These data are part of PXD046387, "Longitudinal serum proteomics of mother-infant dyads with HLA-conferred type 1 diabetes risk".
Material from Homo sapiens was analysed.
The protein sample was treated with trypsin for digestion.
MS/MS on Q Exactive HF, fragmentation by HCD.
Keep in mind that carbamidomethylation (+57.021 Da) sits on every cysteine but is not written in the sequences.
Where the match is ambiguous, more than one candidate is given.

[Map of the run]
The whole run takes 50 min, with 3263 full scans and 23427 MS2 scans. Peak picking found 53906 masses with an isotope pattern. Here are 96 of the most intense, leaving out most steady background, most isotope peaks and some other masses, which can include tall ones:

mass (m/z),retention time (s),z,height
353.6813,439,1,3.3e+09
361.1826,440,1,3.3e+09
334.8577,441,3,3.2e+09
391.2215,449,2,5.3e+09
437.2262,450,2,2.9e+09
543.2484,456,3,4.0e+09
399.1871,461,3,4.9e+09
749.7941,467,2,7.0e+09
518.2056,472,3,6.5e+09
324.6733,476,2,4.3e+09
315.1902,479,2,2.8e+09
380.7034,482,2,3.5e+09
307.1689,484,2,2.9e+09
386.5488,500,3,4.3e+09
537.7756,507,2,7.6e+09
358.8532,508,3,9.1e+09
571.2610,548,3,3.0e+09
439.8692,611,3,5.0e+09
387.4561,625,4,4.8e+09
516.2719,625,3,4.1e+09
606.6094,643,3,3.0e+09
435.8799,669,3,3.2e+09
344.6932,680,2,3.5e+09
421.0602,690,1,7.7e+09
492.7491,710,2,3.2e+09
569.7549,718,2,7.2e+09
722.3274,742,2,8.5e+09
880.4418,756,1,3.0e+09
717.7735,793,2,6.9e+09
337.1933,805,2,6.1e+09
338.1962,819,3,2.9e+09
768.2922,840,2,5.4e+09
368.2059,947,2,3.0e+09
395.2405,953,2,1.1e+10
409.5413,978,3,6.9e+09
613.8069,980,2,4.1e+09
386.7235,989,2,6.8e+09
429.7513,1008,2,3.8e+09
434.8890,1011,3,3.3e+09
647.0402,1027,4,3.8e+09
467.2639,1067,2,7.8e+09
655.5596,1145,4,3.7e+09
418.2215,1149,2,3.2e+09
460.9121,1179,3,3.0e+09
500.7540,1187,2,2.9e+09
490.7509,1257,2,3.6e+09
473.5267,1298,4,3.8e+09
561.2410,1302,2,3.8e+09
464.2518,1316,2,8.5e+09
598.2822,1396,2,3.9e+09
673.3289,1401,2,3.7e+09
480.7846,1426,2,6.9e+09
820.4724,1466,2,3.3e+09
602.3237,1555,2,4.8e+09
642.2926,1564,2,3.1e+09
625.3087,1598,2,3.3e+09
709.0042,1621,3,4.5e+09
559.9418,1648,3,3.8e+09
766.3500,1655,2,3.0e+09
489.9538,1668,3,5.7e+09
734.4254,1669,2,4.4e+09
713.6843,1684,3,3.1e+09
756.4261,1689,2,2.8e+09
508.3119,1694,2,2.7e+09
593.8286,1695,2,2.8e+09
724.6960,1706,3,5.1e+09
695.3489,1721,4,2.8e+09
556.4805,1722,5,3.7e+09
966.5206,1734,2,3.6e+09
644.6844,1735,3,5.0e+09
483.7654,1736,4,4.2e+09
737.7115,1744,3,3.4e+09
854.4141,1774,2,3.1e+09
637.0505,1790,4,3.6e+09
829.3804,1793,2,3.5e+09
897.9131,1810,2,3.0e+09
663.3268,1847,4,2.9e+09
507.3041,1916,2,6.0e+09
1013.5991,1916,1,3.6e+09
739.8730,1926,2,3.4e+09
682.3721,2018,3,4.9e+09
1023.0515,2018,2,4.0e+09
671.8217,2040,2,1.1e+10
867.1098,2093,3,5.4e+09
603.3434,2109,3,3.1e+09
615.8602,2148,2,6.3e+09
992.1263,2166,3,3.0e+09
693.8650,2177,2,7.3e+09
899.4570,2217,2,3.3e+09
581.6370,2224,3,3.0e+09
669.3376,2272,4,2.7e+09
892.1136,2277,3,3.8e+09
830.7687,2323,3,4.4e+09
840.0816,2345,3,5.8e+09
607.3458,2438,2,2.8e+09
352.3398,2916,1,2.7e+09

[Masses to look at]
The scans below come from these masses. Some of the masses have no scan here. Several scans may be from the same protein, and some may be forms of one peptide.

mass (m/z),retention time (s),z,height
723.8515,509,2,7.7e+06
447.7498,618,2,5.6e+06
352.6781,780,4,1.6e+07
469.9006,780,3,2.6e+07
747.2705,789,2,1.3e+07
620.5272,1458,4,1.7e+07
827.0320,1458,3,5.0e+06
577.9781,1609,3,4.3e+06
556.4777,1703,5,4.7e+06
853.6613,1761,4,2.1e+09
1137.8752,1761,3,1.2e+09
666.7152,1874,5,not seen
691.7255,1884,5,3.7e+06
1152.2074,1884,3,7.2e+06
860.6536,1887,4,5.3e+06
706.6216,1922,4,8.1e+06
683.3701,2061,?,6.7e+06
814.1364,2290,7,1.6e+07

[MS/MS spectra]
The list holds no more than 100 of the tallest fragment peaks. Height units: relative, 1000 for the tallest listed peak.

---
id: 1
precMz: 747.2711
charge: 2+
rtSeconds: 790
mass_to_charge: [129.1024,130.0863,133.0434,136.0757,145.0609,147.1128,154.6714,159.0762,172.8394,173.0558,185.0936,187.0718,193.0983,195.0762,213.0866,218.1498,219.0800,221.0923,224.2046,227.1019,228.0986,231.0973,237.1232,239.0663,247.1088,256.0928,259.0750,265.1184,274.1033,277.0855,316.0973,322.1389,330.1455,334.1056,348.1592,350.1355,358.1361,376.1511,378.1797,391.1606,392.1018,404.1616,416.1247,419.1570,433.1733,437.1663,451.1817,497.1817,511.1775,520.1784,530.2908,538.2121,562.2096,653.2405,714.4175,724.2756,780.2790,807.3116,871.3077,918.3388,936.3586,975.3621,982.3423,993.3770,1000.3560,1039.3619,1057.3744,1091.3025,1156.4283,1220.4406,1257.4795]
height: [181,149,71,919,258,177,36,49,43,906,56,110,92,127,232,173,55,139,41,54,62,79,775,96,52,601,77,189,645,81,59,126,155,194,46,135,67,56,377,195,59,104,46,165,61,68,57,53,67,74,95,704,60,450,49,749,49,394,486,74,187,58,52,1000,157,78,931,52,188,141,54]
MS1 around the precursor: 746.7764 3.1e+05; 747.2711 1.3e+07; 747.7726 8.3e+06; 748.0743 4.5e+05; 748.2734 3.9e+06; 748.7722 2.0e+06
Peptide call: (carb)-ETYGEM(ox)ADCCAK 90%
Protein: Albumin (ALB, P02768)
Ion assignments:
y1-H2O: 129.1024
y1-NH3: 130.0863
imm(C(cam)): 133.0434
imm(Y): 136.0757
a1: 145.0609
y1: 147.1128
internal GE-CO: 159.0762
b1: 173.0558
internal GE: 187.0718
internal YG-CO: 193.0983
y2: 218.1498
internal M(ox)A: 219.0800
internal YG: 221.0923
internal TY-CO: 237.1232
internal TY-H2O: 247.1088
b2-H2O: 256.0928
internal EM(ox)-H2O: 259.0750
internal TY: 265.1184
b2: 274.1033
internal EM(ox): 277.0855
internal GEM(ox)-H2O: 316.0973
internal TYG: 322.1389
internal GEM(ox): 334.1056
internal YGE: 350.1355
y3: 378.1797
b3-H2O: 419.1570
b3: 437.1663
internal TYGE: 451.1817
y4: 538.2121
y5: 653.2405
y6: 724.2756
y7-CH4SO: 807.3116
y7: 871.3077
y8-CH4SO: 936.3586
y8-H2O: 982.3423
y9-CH4SO: 993.3770
y8: 1000.3560
y9-H2O: 1039.3619
y9: 1057.3744
y10: 1220.4406
y11-CH4SO: 1257.4795

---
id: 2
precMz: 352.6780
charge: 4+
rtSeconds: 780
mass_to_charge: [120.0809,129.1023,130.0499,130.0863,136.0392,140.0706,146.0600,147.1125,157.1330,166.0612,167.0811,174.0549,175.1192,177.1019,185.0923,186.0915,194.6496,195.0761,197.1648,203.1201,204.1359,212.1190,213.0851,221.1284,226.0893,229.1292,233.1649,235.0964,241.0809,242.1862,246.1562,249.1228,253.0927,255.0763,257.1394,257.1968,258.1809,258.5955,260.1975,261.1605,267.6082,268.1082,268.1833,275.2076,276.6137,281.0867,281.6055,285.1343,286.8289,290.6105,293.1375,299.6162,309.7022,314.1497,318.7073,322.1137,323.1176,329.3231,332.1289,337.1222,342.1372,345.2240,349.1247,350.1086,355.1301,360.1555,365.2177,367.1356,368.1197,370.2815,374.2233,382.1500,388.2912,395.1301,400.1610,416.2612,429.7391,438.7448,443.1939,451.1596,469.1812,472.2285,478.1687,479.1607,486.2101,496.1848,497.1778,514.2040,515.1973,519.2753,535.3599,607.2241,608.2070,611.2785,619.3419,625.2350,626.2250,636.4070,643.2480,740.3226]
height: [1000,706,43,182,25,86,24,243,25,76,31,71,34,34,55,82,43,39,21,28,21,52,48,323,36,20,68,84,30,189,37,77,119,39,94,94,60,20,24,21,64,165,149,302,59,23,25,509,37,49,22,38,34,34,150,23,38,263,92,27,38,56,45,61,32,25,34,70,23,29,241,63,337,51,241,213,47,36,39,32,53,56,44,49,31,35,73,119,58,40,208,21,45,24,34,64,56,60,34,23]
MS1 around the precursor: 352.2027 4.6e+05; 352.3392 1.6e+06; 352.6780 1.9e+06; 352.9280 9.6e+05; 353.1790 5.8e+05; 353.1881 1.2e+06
Peptide call: FHDNEETFLKK 99%
Protein: Albumin (ALB, P02768)
Ion assignments:
imm(F): 120.0809
y1-H2O: 129.1023
y1-NH3: 130.0863
y1: 147.1125
y3++: 194.6496
internal TF-CO: 221.1284
internal FL-CO: 233.1649
internal LK: 242.1862
internal TF: 249.1228
internal HD: 253.0927
a2: 257.1394
y2-H2O: 257.1968
y2-NH3: 258.1809
internal FL: 261.1605
y4++: 268.1833
y2: 275.2076
b2: 285.1343
y5-H2O++: 309.7022
y5++: 318.7073
internal HDN: 367.1356
y3-H2O: 370.2815
y6-H2O++: 374.2233
b3-H2O: 382.1500
y3: 388.2912
b3: 400.1610
y7-H2O++: 438.7448
a4: 486.2101
b4-NH3: 497.1778
b4: 514.2040
y4: 535.3599
b5-H2O: 625.2350
b5-NH3: 626.2250
y5: 636.4070
b5: 643.2480

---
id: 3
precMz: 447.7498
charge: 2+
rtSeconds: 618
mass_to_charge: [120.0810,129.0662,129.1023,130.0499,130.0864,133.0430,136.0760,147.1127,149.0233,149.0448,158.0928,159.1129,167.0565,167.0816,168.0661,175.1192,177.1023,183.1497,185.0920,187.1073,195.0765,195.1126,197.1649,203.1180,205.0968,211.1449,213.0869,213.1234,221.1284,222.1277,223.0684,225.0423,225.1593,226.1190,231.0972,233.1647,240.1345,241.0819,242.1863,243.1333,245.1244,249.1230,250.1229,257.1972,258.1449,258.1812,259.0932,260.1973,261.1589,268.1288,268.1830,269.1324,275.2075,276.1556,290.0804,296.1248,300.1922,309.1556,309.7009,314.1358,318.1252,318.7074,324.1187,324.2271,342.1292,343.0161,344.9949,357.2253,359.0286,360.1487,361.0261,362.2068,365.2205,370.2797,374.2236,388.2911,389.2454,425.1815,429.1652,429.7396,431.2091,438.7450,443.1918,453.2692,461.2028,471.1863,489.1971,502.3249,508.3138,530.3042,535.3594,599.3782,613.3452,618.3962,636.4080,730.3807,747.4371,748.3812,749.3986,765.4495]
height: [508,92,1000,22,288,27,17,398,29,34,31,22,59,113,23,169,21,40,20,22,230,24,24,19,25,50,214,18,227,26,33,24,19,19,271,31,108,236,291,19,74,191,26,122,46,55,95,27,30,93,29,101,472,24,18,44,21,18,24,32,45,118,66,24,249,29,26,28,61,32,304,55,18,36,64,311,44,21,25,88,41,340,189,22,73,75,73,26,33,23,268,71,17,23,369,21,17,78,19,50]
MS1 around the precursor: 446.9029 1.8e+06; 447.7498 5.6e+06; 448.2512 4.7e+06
Relative to scan 2, this peptide measures about 513.20 Da lighter. Shared peaks include scan 2's y1, y2, y3, y4, y4++, y5 and y5++.
Peptide call: EETFLKK 99%
Protein: Albumin (ALB, P02768)
Ion assignments:
imm(F): 120.0810
y1-H2O: 129.1023
y1-NH3: 130.0864
y1: 147.1127
internal TF-CO: 221.1284
a2: 231.0972
internal FL-CO: 233.1647
b2-H2O: 241.0819
internal LK: 242.1863
internal TF: 249.1230
y2-H2O: 257.1972
y2-NH3: 258.1812
b2: 259.0932
internal FL: 261.1589
y4++: 268.1830
y2: 275.2075
y5-H2O++: 309.7009
y5++: 318.7074
b3-H2O: 342.1292
internal TFL: 362.2068
y3-H2O: 370.2797
y6-H2O++: 374.2236
y3: 388.2911
parent-H2O++: 438.7450
b4-H2O: 489.1971
y4: 535.3594
y5-H2O: 618.3962
y5: 636.4080
b6-H2O: 730.3807
y6-H2O: 747.4371
b6: 748.3812
y6: 765.4495

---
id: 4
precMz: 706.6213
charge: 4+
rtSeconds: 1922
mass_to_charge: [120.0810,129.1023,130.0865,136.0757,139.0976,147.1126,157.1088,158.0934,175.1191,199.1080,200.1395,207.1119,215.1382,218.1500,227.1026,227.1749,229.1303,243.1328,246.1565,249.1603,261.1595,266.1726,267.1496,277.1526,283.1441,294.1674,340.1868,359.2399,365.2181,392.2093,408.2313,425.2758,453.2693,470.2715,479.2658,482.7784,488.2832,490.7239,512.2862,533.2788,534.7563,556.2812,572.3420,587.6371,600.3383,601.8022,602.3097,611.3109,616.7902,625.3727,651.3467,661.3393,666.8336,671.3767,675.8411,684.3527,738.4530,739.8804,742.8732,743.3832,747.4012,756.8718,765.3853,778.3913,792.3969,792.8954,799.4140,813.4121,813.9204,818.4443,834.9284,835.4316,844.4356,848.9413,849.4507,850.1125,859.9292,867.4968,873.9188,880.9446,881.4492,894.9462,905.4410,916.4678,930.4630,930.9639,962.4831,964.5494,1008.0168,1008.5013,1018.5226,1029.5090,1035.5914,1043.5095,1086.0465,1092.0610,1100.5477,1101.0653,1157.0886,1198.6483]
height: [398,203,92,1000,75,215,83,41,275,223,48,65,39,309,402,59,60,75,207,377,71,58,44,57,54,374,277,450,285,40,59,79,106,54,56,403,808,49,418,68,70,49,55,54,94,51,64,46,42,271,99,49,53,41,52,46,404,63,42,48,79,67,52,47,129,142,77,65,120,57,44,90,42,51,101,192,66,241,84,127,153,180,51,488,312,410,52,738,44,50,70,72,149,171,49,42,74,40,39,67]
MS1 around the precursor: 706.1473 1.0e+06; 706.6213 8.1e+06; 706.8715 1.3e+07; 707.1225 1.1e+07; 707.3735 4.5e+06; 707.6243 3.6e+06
Peptide call: YLYEIARRH(ox)PYFYAPELLFFAK 35% or YLYEIARRHP(ox)YFYAPELLFFAK 35% or other 30%
Protein: Albumin (ALB, P02768), if the peptide is right
Ion assignments, assuming the first:
imm(F): 120.0810
y1-H2O: 129.1023
y1-NH3: 130.0865
imm(Y): 136.0757
y1: 147.1126
internal PE-CO: 199.1080
y2-H2O: 200.1395
internal EI-CO: 215.1382
y2: 218.1500
internal PE: 227.1026
internal LL: 227.1749
internal EI: 243.1328
a2: 249.1603
internal LF: 261.1595
b2: 277.1526
internal PEL: 340.1868
y3: 365.2181
internal PELL: 453.2693
internal EIAR: 470.2715
internal LFFA: 479.2658
y8++: 482.7784
y4: 512.2862
internal PELLF: 600.3383
y5: 625.3727
y6: 738.4530
b11++: 739.8804
b12++: 813.4121
b12++ isotope: 813.9204
y7: 867.4968
b13++: 894.9462
b14++: 930.4630
b14++ isotope: 930.9639
y8: 964.5494
y9: 1035.5914
b16++: 1043.5095
y10: 1198.6483

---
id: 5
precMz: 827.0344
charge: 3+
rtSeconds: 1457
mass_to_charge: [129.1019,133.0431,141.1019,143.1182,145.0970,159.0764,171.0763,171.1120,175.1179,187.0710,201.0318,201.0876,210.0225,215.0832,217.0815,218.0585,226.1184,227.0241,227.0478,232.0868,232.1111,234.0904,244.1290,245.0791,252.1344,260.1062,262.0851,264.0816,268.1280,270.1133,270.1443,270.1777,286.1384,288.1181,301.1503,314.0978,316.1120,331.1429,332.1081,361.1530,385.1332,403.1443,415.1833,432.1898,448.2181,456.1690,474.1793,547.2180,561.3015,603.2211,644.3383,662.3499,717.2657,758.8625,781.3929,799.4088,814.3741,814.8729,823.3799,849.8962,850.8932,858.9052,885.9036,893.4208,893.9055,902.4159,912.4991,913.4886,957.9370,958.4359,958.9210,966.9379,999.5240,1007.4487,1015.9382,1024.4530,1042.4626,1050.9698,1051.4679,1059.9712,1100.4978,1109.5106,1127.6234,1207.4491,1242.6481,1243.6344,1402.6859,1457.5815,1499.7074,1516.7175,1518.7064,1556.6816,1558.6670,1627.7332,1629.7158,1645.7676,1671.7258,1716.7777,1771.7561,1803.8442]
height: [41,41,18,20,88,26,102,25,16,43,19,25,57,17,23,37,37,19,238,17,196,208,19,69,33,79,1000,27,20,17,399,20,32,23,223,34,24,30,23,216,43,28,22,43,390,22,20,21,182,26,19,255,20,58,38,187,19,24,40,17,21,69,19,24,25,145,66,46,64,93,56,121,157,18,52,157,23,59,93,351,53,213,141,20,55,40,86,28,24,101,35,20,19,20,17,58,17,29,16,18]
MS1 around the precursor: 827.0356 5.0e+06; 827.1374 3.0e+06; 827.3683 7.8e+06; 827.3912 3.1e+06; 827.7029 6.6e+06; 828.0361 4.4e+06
Peptide call: TCVADESAENCDKSLHTLFGD(-h2o)K 90%
Protein: Albumin (ALB, P02768)
Ion assignments:
y1-H2O: 129.1019
imm(C(cam)): 133.0431
internal VA-CO: 143.1182
internal SA: 159.0764
internal VA: 171.1120
internal AD: 187.0710
internal AE: 201.0876
internal ES: 217.0815
y2-H2O: 226.1184
internal CV-CO: 232.1111
a2: 234.0904
y2: 244.1290
internal CV: 260.1062
b2: 262.0851
internal VAD: 286.1384
internal ESA: 288.1181
y3: 301.1503
internal DES-H2O: 314.0978
internal ADE: 316.1120
internal CVA: 331.1429
internal DES: 332.1081
b3: 361.1530
internal ADES: 403.1443
internal VADE: 415.1833
b4: 432.1898
y4: 448.2181
b5: 547.2180
y5: 561.3015
y6-H2O: 644.3383
y6: 662.3499
y13++: 758.8625
y7-H2O: 781.3929
y7: 799.4088
y14-H2O++: 814.3741
y14-NH3++: 814.8729
y14++: 823.3799
y15-H2O++: 849.8962
y15++: 858.9052
y16-H2O++: 893.4208
y16-NH3++: 893.9055
y16++: 902.4159
y8: 912.4991
y17-H2O++: 957.9370
y17-H2O++ isotope: 958.4359
y17++: 966.9379
y9: 999.5240
y18-NH3++: 1015.9382
y18++: 1024.4530
y19-H2O++: 1050.9698
y19-NH3++: 1051.4679
y19++: 1059.9712
y20-H2O++: 1100.4978
y20++: 1109.5106
y10: 1127.6234
y11: 1242.6481
y12: 1402.6859
y13: 1516.7175
y14: 1645.7676
y16: 1803.8442

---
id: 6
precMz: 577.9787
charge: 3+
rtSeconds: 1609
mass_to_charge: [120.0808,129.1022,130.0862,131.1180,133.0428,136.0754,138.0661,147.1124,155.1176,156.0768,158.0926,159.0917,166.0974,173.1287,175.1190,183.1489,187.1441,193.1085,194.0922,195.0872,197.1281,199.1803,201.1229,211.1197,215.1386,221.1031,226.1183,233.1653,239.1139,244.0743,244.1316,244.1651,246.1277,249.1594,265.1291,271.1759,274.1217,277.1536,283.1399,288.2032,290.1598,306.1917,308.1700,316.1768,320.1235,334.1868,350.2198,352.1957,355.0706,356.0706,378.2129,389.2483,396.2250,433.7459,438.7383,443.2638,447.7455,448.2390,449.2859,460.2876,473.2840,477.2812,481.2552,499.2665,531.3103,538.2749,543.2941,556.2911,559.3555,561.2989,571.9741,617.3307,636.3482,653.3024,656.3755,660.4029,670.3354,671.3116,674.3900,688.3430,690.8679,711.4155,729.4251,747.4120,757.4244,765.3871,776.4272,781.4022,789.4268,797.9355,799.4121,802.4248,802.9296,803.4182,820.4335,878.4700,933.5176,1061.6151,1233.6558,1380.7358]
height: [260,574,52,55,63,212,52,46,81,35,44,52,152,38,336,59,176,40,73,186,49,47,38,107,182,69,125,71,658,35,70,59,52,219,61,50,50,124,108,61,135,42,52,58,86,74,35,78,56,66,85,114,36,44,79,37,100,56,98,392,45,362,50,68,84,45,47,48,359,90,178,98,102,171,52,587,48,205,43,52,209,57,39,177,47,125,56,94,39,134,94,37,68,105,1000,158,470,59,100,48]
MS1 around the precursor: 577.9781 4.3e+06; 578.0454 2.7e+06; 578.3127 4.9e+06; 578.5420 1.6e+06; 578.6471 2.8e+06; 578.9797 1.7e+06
Peptide call: HTLFGDKLCTVATLR 99%
Protein: Albumin (ALB, P02768)
Ion assignments:
imm(F): 120.0808
imm(C(cam)): 133.0428
y1-NH3: 158.0926
internal TV-CO: 173.1287
y1: 175.1190
internal TL-CO: 187.1441
internal TL-H2O: 197.1281
internal TV: 201.1229
a2: 211.1197
internal TL: 215.1386
b2-H2O: 221.1031
b2: 239.1139
internal LC-CO: 246.1277
y2-NH3: 271.1759
internal LC: 274.1217
y2: 288.2032
internal FGD: 320.1235
b3-H2O: 334.1868
b3: 352.1957
y3: 389.2483
y4-NH3: 443.2638
b8-H2O++: 447.7455
b8-NH3++: 448.2390
y4: 460.2876
b4-H2O: 481.2552
b4: 499.2665
y9++: 531.3103
b5-H2O: 538.2749
b5: 556.2911
y5: 559.3555
parent-H2O+++: 571.9741
y11++: 617.3307
b6-H2O: 653.3024
y6: 660.4029
b6: 671.3116
y12++: 690.8679
y13++: 747.4120
b7-H2O: 781.4022
y14-NH3++: 789.4268
y14++: 797.9355
b7: 799.4121
y7-H2O: 802.4248
y7: 820.4335
y8: 933.5176
y9: 1061.6151
y11: 1233.6558
y12: 1380.7358

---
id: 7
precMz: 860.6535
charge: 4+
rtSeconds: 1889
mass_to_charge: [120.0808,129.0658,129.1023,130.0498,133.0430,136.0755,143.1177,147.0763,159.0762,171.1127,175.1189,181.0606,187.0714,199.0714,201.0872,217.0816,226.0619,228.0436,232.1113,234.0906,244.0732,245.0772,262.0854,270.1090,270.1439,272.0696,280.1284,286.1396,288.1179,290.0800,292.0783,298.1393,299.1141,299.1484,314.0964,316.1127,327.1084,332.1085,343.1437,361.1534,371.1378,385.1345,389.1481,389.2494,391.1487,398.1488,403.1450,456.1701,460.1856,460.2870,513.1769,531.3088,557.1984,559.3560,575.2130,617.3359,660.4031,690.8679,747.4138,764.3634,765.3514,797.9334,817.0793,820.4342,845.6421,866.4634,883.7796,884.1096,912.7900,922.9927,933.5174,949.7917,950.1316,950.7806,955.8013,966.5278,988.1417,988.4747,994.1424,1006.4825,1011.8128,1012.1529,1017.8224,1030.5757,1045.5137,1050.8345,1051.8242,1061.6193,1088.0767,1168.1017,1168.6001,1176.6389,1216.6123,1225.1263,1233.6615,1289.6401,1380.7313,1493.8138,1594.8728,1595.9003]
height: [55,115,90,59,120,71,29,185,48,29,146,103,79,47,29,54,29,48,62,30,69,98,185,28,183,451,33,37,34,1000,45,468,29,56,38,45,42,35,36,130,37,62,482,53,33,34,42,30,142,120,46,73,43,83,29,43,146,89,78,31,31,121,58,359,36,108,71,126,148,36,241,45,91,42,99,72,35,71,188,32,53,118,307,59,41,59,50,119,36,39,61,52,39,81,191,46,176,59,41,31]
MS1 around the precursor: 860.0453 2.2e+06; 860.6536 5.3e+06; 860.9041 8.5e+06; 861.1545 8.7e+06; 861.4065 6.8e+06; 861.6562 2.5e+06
Relative to scan 6, the neutral mass is about 1707.67 Da heavier. Shared peaks include scan 6's y9, y9++, y11, y11++, y12, y12++, y13++ and y14++.
Peptide call: (fo)-TCVADESAENCDKSLHTLFGDKLCTVATLR 90%
Protein: Albumin (ALB, P02768)
Ion assignments:
imm(F): 120.0808
b1: 130.0498
imm(C(cam)): 133.0430
internal VA-CO: 143.1177
internal SA: 159.0762
internal VA: 171.1127
y1: 175.1189
internal AD: 187.0714
internal ES-H2O: 199.0714
internal AE: 201.0872
internal ES: 217.0816
internal DE: 245.0772
a2: 262.0854
internal ESA-H2O: 270.1090
b2-H2O: 272.0696
internal VAD: 286.1396
internal ESA: 288.1179
b2: 290.0800
internal DES-H2O: 314.0964
internal ADE: 316.1127
internal DES: 332.1085
a3: 361.1534
b3-H2O: 371.1378
b3: 389.1481
y3: 389.2494
internal ADES: 403.1450
b4: 460.1856
y4: 460.2870
y9++: 531.3088
b5-H2O: 557.1984
y5: 559.3560
b5: 575.2130
y11++: 617.3359
y6: 660.4031
y12++: 690.8679
y13++: 747.4138
y14++: 797.9334
y21+++: 817.0793
y7: 820.4342
y15++: 866.4634
y23+++: 883.7796
y23+++ isotope: 884.1096
y24+++: 912.7900
y8: 933.5174
y25+++: 955.8013
y17++: 966.5278
y26+++: 994.1424
y27+++: 1017.8224
y18++: 1030.5757
y28+++: 1050.8345
y9: 1061.6193
y19++: 1088.0767
y20++: 1168.1017
y20++ isotope: 1168.6001
y10: 1176.6389
y21++: 1225.1263
y11: 1233.6615
y22++: 1289.6401
y12: 1380.7313
y13: 1493.8138
y14: 1594.8728

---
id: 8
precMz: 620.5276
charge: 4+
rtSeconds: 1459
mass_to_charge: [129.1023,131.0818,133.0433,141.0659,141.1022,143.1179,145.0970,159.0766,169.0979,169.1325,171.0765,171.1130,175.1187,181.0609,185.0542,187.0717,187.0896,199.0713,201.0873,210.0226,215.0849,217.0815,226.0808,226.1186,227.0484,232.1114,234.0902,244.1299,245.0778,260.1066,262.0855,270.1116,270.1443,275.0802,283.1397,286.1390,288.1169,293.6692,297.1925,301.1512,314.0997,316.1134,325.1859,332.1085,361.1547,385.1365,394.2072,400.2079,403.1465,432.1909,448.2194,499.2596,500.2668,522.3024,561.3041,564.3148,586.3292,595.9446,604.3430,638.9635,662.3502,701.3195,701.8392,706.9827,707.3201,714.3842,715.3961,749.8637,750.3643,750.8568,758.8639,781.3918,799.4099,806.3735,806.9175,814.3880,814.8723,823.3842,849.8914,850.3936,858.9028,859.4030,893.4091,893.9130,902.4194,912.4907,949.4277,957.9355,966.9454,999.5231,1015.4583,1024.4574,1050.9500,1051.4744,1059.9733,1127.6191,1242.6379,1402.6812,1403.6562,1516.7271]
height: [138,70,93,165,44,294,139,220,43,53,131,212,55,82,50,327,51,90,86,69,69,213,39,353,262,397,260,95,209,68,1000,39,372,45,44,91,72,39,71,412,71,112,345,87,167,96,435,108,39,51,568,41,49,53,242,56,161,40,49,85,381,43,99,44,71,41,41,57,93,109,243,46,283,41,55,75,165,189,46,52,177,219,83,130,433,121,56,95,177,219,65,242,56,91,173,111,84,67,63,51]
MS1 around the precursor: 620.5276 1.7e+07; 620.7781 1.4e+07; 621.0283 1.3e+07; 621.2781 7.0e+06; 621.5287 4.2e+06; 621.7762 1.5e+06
The same neutral mass as scan 5, at another charge and at about the same time. Recurring here: that scan's y13, y13++, y14++, y15++, y16++, y17++, y18++ and y19++.
Peptide call: TCVADESAENCDKSLHTLFGD(-h2o)K 90%
Protein: Albumin (ALB, P02768)
Ion assignments:
y1-H2O: 129.1023
internal SA-CO: 131.0818
imm(C(cam)): 133.0433
internal SA-H2O: 141.0659
internal VA-CO: 143.1179
internal SA: 159.0766
internal VA: 171.1130
internal AD: 187.0717
internal ES-H2O: 199.0713
internal AE: 201.0873
internal ES: 217.0815
y2-H2O: 226.1186
internal CV-CO: 232.1114
a2: 234.0902
y2: 244.1299
internal DE: 245.0778
internal CV: 260.1066
b2: 262.0855
internal NC: 275.0802
y3-H2O: 283.1397
internal VAD: 286.1390
internal ESA: 288.1169
y3: 301.1512
internal DES-H2O: 314.0997
internal ADE: 316.1134
internal DES: 332.1085
b3: 361.1547
y7++: 400.2079
internal ADES: 403.1465
b4: 432.1909
y4: 448.2194
y9++: 500.2668
y5: 561.3041
y10++: 564.3148
y6: 662.3502
y12++: 701.8392
y19+++: 706.9827
y19+++ isotope: 707.3201
y13-H2O++: 749.8637
y13-H2O++ isotope: 750.3643
y13++: 758.8639
y7-H2O: 781.3918
y7: 799.4099
y14-H2O++: 814.3880
y14-NH3++: 814.8723
y14++: 823.3842
y15-H2O++: 849.8914
y15-NH3++: 850.3936
y15++: 858.9028
y15++ isotope: 859.4030
y16-H2O++: 893.4091
y16-NH3++: 893.9130
y16++: 902.4194
y8: 912.4907
y17-H2O++: 957.9355
y17++: 966.9454
y9: 999.5231
y18-H2O++: 1015.4583
y18++: 1024.4574
y19++: 1059.9733
y10: 1127.6191
y11: 1242.6379
y12: 1402.6812
y13: 1516.7271

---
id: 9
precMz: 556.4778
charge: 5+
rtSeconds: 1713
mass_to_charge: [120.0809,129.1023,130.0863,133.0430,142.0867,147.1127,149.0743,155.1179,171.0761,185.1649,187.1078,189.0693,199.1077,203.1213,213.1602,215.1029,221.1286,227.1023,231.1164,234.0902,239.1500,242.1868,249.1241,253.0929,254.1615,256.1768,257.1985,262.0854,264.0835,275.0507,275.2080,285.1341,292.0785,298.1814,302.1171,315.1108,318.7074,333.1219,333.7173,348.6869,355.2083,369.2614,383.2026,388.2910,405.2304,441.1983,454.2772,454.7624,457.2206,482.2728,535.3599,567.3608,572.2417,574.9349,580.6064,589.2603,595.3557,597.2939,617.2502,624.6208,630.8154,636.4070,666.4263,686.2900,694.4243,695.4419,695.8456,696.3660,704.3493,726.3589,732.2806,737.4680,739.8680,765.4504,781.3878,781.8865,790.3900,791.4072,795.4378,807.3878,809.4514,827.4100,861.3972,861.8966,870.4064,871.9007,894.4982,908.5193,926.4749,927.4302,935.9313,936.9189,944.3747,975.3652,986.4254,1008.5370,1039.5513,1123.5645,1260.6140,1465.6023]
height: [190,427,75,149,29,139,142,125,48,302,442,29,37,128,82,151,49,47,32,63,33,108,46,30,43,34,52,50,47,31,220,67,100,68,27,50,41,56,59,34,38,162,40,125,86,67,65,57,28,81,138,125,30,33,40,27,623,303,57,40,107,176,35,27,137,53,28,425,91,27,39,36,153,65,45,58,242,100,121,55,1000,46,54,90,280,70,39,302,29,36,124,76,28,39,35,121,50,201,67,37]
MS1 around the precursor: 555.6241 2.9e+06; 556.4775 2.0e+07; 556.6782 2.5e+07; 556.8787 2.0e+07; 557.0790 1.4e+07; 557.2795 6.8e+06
Against scan 2, the neutral mass is about 1370.67 Da heavier. Recurring here: that scan's y1, y2, y3, y4, y5 and y5++.
Peptide call: LVRPEVDVMCTAFHDNEETFLKK 99%
Protein: Albumin (ALB, P02768)
Ion assignments:
imm(F): 120.0809
y1-H2O: 129.1023
y1-NH3: 130.0863
imm(C(cam)): 133.0430
y1: 147.1127
a2: 185.1649
internal VD-CO: 187.1078
internal PE-CO: 199.1077
internal VM-CO: 203.1213
b2: 213.1602
internal VD: 215.1029
internal TF-CO: 221.1286
internal PE: 227.1023
internal VM: 231.1164
internal CT-CO: 234.0902
internal LK: 242.1868
internal TF: 249.1241
internal HD: 253.0929
internal RP: 254.1615
internal VR: 256.1768
y2-H2O: 257.1985
internal CT: 262.0854
internal MC-CO: 264.0835
y2: 275.2080
internal FH: 285.1341
internal MC: 292.0785
b5++: 298.1814
internal CTA-H2O: 315.1108
y5++: 318.7074
internal CTA: 333.1219
b3: 369.2614
internal RPE: 383.2026
y3: 388.2910
b7++: 405.2304
internal PEVD: 441.1983
b8++: 454.7624
internal TAFH: 457.2206
internal VRPE: 482.2728
y4: 535.3599
a5: 567.3608
y14+++: 580.6064
b5: 595.3557
y10++: 630.8154
y5: 636.4070
a6: 666.4263
b6: 694.4243
y11++: 704.3493
y12++: 739.8680
y6: 765.4504
y13-H2O++: 781.3878
y13-H2O++ isotope: 781.8865
y13++: 790.3900
b7: 809.4514
y14-H2O++: 861.3972
y14-NH3++: 861.8966
y14++: 870.4064
y7: 894.4982
b8: 908.5193
y15++: 935.9313
y8: 1008.5370
b9: 1039.5513
y9: 1123.5645
y10: 1260.6140

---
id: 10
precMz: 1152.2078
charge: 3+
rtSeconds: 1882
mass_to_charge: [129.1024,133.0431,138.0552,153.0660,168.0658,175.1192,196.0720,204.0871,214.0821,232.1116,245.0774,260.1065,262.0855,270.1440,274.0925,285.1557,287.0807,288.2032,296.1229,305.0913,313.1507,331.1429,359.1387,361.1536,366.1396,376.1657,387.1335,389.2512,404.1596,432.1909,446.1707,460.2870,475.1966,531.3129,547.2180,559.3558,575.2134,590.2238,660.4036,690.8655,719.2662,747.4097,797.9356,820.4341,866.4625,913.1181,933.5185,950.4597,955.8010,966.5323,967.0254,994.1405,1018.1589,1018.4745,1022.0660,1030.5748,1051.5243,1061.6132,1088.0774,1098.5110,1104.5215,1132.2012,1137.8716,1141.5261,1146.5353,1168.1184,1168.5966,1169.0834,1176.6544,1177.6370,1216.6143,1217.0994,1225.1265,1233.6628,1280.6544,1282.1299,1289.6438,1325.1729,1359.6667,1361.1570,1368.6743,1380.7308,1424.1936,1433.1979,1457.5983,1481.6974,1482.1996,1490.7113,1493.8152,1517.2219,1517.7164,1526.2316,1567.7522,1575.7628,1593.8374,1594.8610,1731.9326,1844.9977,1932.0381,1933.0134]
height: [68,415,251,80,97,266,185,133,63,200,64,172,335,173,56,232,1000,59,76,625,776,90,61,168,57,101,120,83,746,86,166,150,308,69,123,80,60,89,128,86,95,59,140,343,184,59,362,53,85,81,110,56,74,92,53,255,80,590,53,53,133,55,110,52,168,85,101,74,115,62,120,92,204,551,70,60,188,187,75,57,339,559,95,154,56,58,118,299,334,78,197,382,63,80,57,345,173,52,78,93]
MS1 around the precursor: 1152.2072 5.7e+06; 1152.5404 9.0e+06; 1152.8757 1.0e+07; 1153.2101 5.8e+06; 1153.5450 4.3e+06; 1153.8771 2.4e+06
Relative to scan 7, the neutral mass is about 15.02 Da heavier. Recurring here: that scan's y13++, y14, y14++, y15++, y18++, y19++, y21++ and y22++. Shifted by that mass: scan 7's b2 to 305.0913, b3 to 404.1596, b4 to 475.1966, b5 to 590.2238.
Peptide call: (carb)-TCVADESAENCDKSLHTLFGDKLCTVATLR 90%
Protein: Albumin (ALB, P02768)
Ion assignments:
imm(C(cam)): 133.0431
y1: 175.1192
internal CV-CO: 232.1116
internal DE: 245.0774
internal CV: 260.1065
internal CT: 262.0855
b2-H2O: 287.0807
y2: 288.2032
b2: 305.0913
internal CVA: 331.1429
internal CTV: 361.1536
a3: 376.1657
y3: 389.2512
b3: 404.1596
internal CTVA: 432.1909
internal CVAD: 446.1707
y4: 460.2870
b4: 475.1966
y9++: 531.3129
y5: 559.3558
b5: 590.2238
y6: 660.4036
y12++: 690.8655
b6: 719.2662
y13++: 747.4097
y14++: 797.9356
y7: 820.4341
y15++: 866.4625
y8: 933.5185
y18-NH3++: 1022.0660
y18++: 1030.5748
y9: 1061.6132
y19++: 1088.0774
parent-NH3+++: 1146.5353
y21++: 1225.1265
y11: 1233.6628
y22++: 1289.6438
y24-H2O++: 1359.6667
y24++: 1368.6743
y12: 1380.7308
y25-H2O++: 1424.1936
y25++: 1433.1979
y26-H2O++: 1481.6974
y26-NH3++: 1482.1996
y26++: 1490.7113
y13: 1493.8152
y27-H2O++: 1517.2219
y27-NH3++: 1517.7164
y27++: 1526.2316
y28++: 1575.7628
y14: 1594.8610
y15: 1731.9326
y16: 1844.9977
y17: 1932.0381

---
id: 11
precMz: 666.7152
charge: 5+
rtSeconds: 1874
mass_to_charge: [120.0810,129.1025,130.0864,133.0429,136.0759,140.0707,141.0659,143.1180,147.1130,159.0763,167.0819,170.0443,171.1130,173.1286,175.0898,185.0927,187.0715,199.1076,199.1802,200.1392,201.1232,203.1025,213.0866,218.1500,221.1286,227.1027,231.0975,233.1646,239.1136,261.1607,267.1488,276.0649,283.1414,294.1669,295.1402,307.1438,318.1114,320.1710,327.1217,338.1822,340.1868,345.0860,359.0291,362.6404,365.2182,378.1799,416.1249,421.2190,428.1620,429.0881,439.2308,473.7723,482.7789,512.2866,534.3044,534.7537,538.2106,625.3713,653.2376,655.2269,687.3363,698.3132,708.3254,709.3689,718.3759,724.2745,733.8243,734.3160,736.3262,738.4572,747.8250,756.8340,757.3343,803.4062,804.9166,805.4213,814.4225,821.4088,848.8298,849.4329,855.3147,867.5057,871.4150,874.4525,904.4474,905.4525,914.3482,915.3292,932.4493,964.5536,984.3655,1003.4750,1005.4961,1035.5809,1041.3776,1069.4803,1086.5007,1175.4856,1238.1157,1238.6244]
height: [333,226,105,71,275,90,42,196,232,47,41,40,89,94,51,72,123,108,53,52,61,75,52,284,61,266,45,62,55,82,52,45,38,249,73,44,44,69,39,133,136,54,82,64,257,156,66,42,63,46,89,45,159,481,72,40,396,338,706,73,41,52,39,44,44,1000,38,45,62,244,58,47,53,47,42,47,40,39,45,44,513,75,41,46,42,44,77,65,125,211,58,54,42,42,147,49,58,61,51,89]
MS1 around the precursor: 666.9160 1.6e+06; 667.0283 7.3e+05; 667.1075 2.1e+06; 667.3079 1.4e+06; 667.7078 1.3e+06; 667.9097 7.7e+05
Peptide call: SLHTLFGDKLCTVAT(-h2o)LRETYGEMADCCAK 25% or SLHTLFGDKLCTVATLRET(-h2o)YGEMADCCAK 25% or SLHTLFGDKLCTVATLRE(-h2o)TYGEMADCCAK 15% or SLHTLFGDKLCT(-h2o)VATLRETYGEMADCCAK 10% or other 25%
Protein: Albumin (ALB, P02768), if the peptide is right
Ion assignments, assuming the first:
imm(F): 120.0810
y1-H2O: 129.1025
y1-NH3: 130.0864
imm(C(cam)): 133.0429
imm(Y): 136.0759
internal VA-CO: 143.1180
y1: 147.1130
internal GE-CO: 159.0763
internal VA: 171.1130
a2: 173.1286
internal GE: 187.0715
y2-H2O: 200.1392
b2: 201.1232
internal ET-CO: 203.1025
internal ET-H2O: 213.0866
y2: 218.1500
internal ET: 231.0975
internal LF-CO: 233.1646
internal HT: 239.1136
internal LF: 261.1607
internal DC: 276.0649
internal GEM: 318.1114
b3-H2O: 320.1710
y5++: 327.1217
b3: 338.1822
y6++: 362.6404
y3: 378.1799
b4-H2O: 421.2190
y7++: 428.1620
b4: 439.2308
b5-H2O: 534.3044
y4: 538.2106
y5: 653.2376
b19+++: 709.3689
y6: 724.2745
b15-H2O++: 804.9166
b15-H2O++ isotope: 805.4213
y7: 855.3147
y8: 984.3655
y9: 1041.3776
b22++: 1238.1157
b22++ isotope: 1238.6244

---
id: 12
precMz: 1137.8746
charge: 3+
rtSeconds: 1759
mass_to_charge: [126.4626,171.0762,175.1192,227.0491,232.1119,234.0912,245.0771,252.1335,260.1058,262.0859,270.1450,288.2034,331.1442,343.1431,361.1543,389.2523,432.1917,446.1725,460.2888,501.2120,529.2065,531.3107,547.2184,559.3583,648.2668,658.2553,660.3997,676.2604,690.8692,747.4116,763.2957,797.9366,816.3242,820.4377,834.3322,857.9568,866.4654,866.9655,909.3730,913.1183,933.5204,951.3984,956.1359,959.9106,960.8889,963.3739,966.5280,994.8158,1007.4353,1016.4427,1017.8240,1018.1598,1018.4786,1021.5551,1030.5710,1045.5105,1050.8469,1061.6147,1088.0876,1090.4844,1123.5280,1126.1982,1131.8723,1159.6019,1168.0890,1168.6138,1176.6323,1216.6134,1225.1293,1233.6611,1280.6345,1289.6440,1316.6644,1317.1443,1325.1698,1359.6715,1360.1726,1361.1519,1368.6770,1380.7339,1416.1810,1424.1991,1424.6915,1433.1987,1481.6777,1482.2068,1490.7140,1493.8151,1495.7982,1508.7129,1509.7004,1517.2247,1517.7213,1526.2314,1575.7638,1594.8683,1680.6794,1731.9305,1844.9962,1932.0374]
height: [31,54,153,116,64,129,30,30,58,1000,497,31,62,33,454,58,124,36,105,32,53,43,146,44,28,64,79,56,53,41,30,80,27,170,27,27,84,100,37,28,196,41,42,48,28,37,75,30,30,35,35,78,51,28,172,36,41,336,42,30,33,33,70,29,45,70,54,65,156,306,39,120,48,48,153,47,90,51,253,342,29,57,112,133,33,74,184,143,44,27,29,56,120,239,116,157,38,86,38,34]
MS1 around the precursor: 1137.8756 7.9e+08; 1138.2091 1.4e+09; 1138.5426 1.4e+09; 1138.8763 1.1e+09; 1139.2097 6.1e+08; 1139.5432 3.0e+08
Relative to scan 7, this peptide measures about 27.98 Da lighter. The peaks in common include scan 7's y15++, y17++, y18++, y19++, y21++, y22++, y27+++ and y28+++. Moved by the same mass: scan 7's b4 to 432.1917, b5 to 547.2184.
Peptide call: TCVADESAENCDKSLHTLFGDKLCTVATLR 99%
Protein: Albumin (ALB, P02768)
Ion assignments:
y1: 175.1192
internal CV-CO: 232.1119
a2: 234.0912
internal DE: 245.0771
internal CV: 260.1058
b2: 262.0859
y2: 288.2034
internal CVA: 331.1442
b3-H2O: 343.1431
b3: 361.1543
y3: 389.2523
b4: 432.1917
internal CVAD: 446.1725
y4: 460.2888
b5-H2O: 529.2065
y9++: 531.3107
b5: 547.2184
y5: 559.3583
a6: 648.2668
b6-H2O: 658.2553
y6: 660.3997
b6: 676.2604
y12++: 690.8692
y13++: 747.4116
b7: 763.2957
y14++: 797.9366
b8-H2O: 816.3242
y7: 820.4377
b8: 834.3322
y15-NH3++: 857.9568
y15++: 866.4654
y15++ isotope: 866.9655
b16++: 909.3730
y8: 933.5204
b9: 963.3739
y17++: 966.5280
b18-H2O++: 1007.4353
b18++: 1016.4427
y27+++: 1017.8240
y27+++ isotope: 1018.1598
y18++: 1030.5710
y28+++: 1050.8469
y9: 1061.6147
y19++: 1088.0876
parent-H2O+++: 1131.8723
y10: 1176.6323
y21++: 1225.1293
y11: 1233.6611
y22-H2O++: 1280.6345
y22++: 1289.6440
y23++: 1325.1698
y24-H2O++: 1359.6715
y24-NH3++: 1360.1726
y24++: 1368.6770
y12: 1380.7339
y25-H2O++: 1424.1991
y25-NH3++: 1424.6915
y25++: 1433.1987
y26-NH3++: 1482.2068
y26++: 1490.7140
y13: 1493.8151
y27-H2O++: 1517.2247
y27-NH3++: 1517.7213
y27++: 1526.2314
y28++: 1575.7638
y14: 1594.8683
b15: 1680.6794
y15: 1731.9305
y16: 1844.9962
y17: 1932.0374

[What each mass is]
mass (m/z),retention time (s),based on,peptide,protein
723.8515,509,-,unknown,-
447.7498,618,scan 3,EETFLKK,ALB
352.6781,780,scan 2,FHDNEETFLKK,ALB
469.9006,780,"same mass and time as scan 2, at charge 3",FHDNEETFLKK,ALB
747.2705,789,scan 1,(carb)-ETYGEM(ox)ADCCAK,ALB
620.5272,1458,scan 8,TCVADESAENCDKSLHTLFGD(-h2o)K,ALB
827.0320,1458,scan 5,TCVADESAENCDKSLHTLFGD(-h2o)K,ALB
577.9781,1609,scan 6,HTLFGDKLCTVATLR,ALB
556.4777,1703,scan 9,LVRPEVDVMCTAFHDNEETFLKK,ALB
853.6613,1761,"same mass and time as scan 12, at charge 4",TCVADESAENCDKSLHTLFGDKLCTVATLR,ALB
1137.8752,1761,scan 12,TCVADESAENCDKSLHTLFGDKLCTVATLR,ALB
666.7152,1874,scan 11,SLHTLFGDKLCTVAT(-h2o)LRETYGEMADCCAK (only a guess),"ALB, if the peptide is right"
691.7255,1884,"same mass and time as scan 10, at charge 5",(carb)-TCVADESAENCDKSLHTLFGDKLCTVATLR,ALB
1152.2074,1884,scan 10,(carb)-TCVADESAENCDKSLHTLFGDKLCTVATLR,ALB
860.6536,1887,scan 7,(fo)-TCVADESAENCDKSLHTLFGDKLCTVATLR,ALB
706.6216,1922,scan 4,YLYEIARRH(ox)PYFYAPELLFFAK (only a guess),"ALB, if the peptide is right"
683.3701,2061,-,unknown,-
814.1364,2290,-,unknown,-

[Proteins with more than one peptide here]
- Scans 1, 2, 3, 5, 6, 7, 8, 9, 10 and 12: 7 peptides of Albumin (ALB, P02768). These scans cover residues 76-117 and 139-161 of its 609 residues. Scans 4 and 11 may belong here too.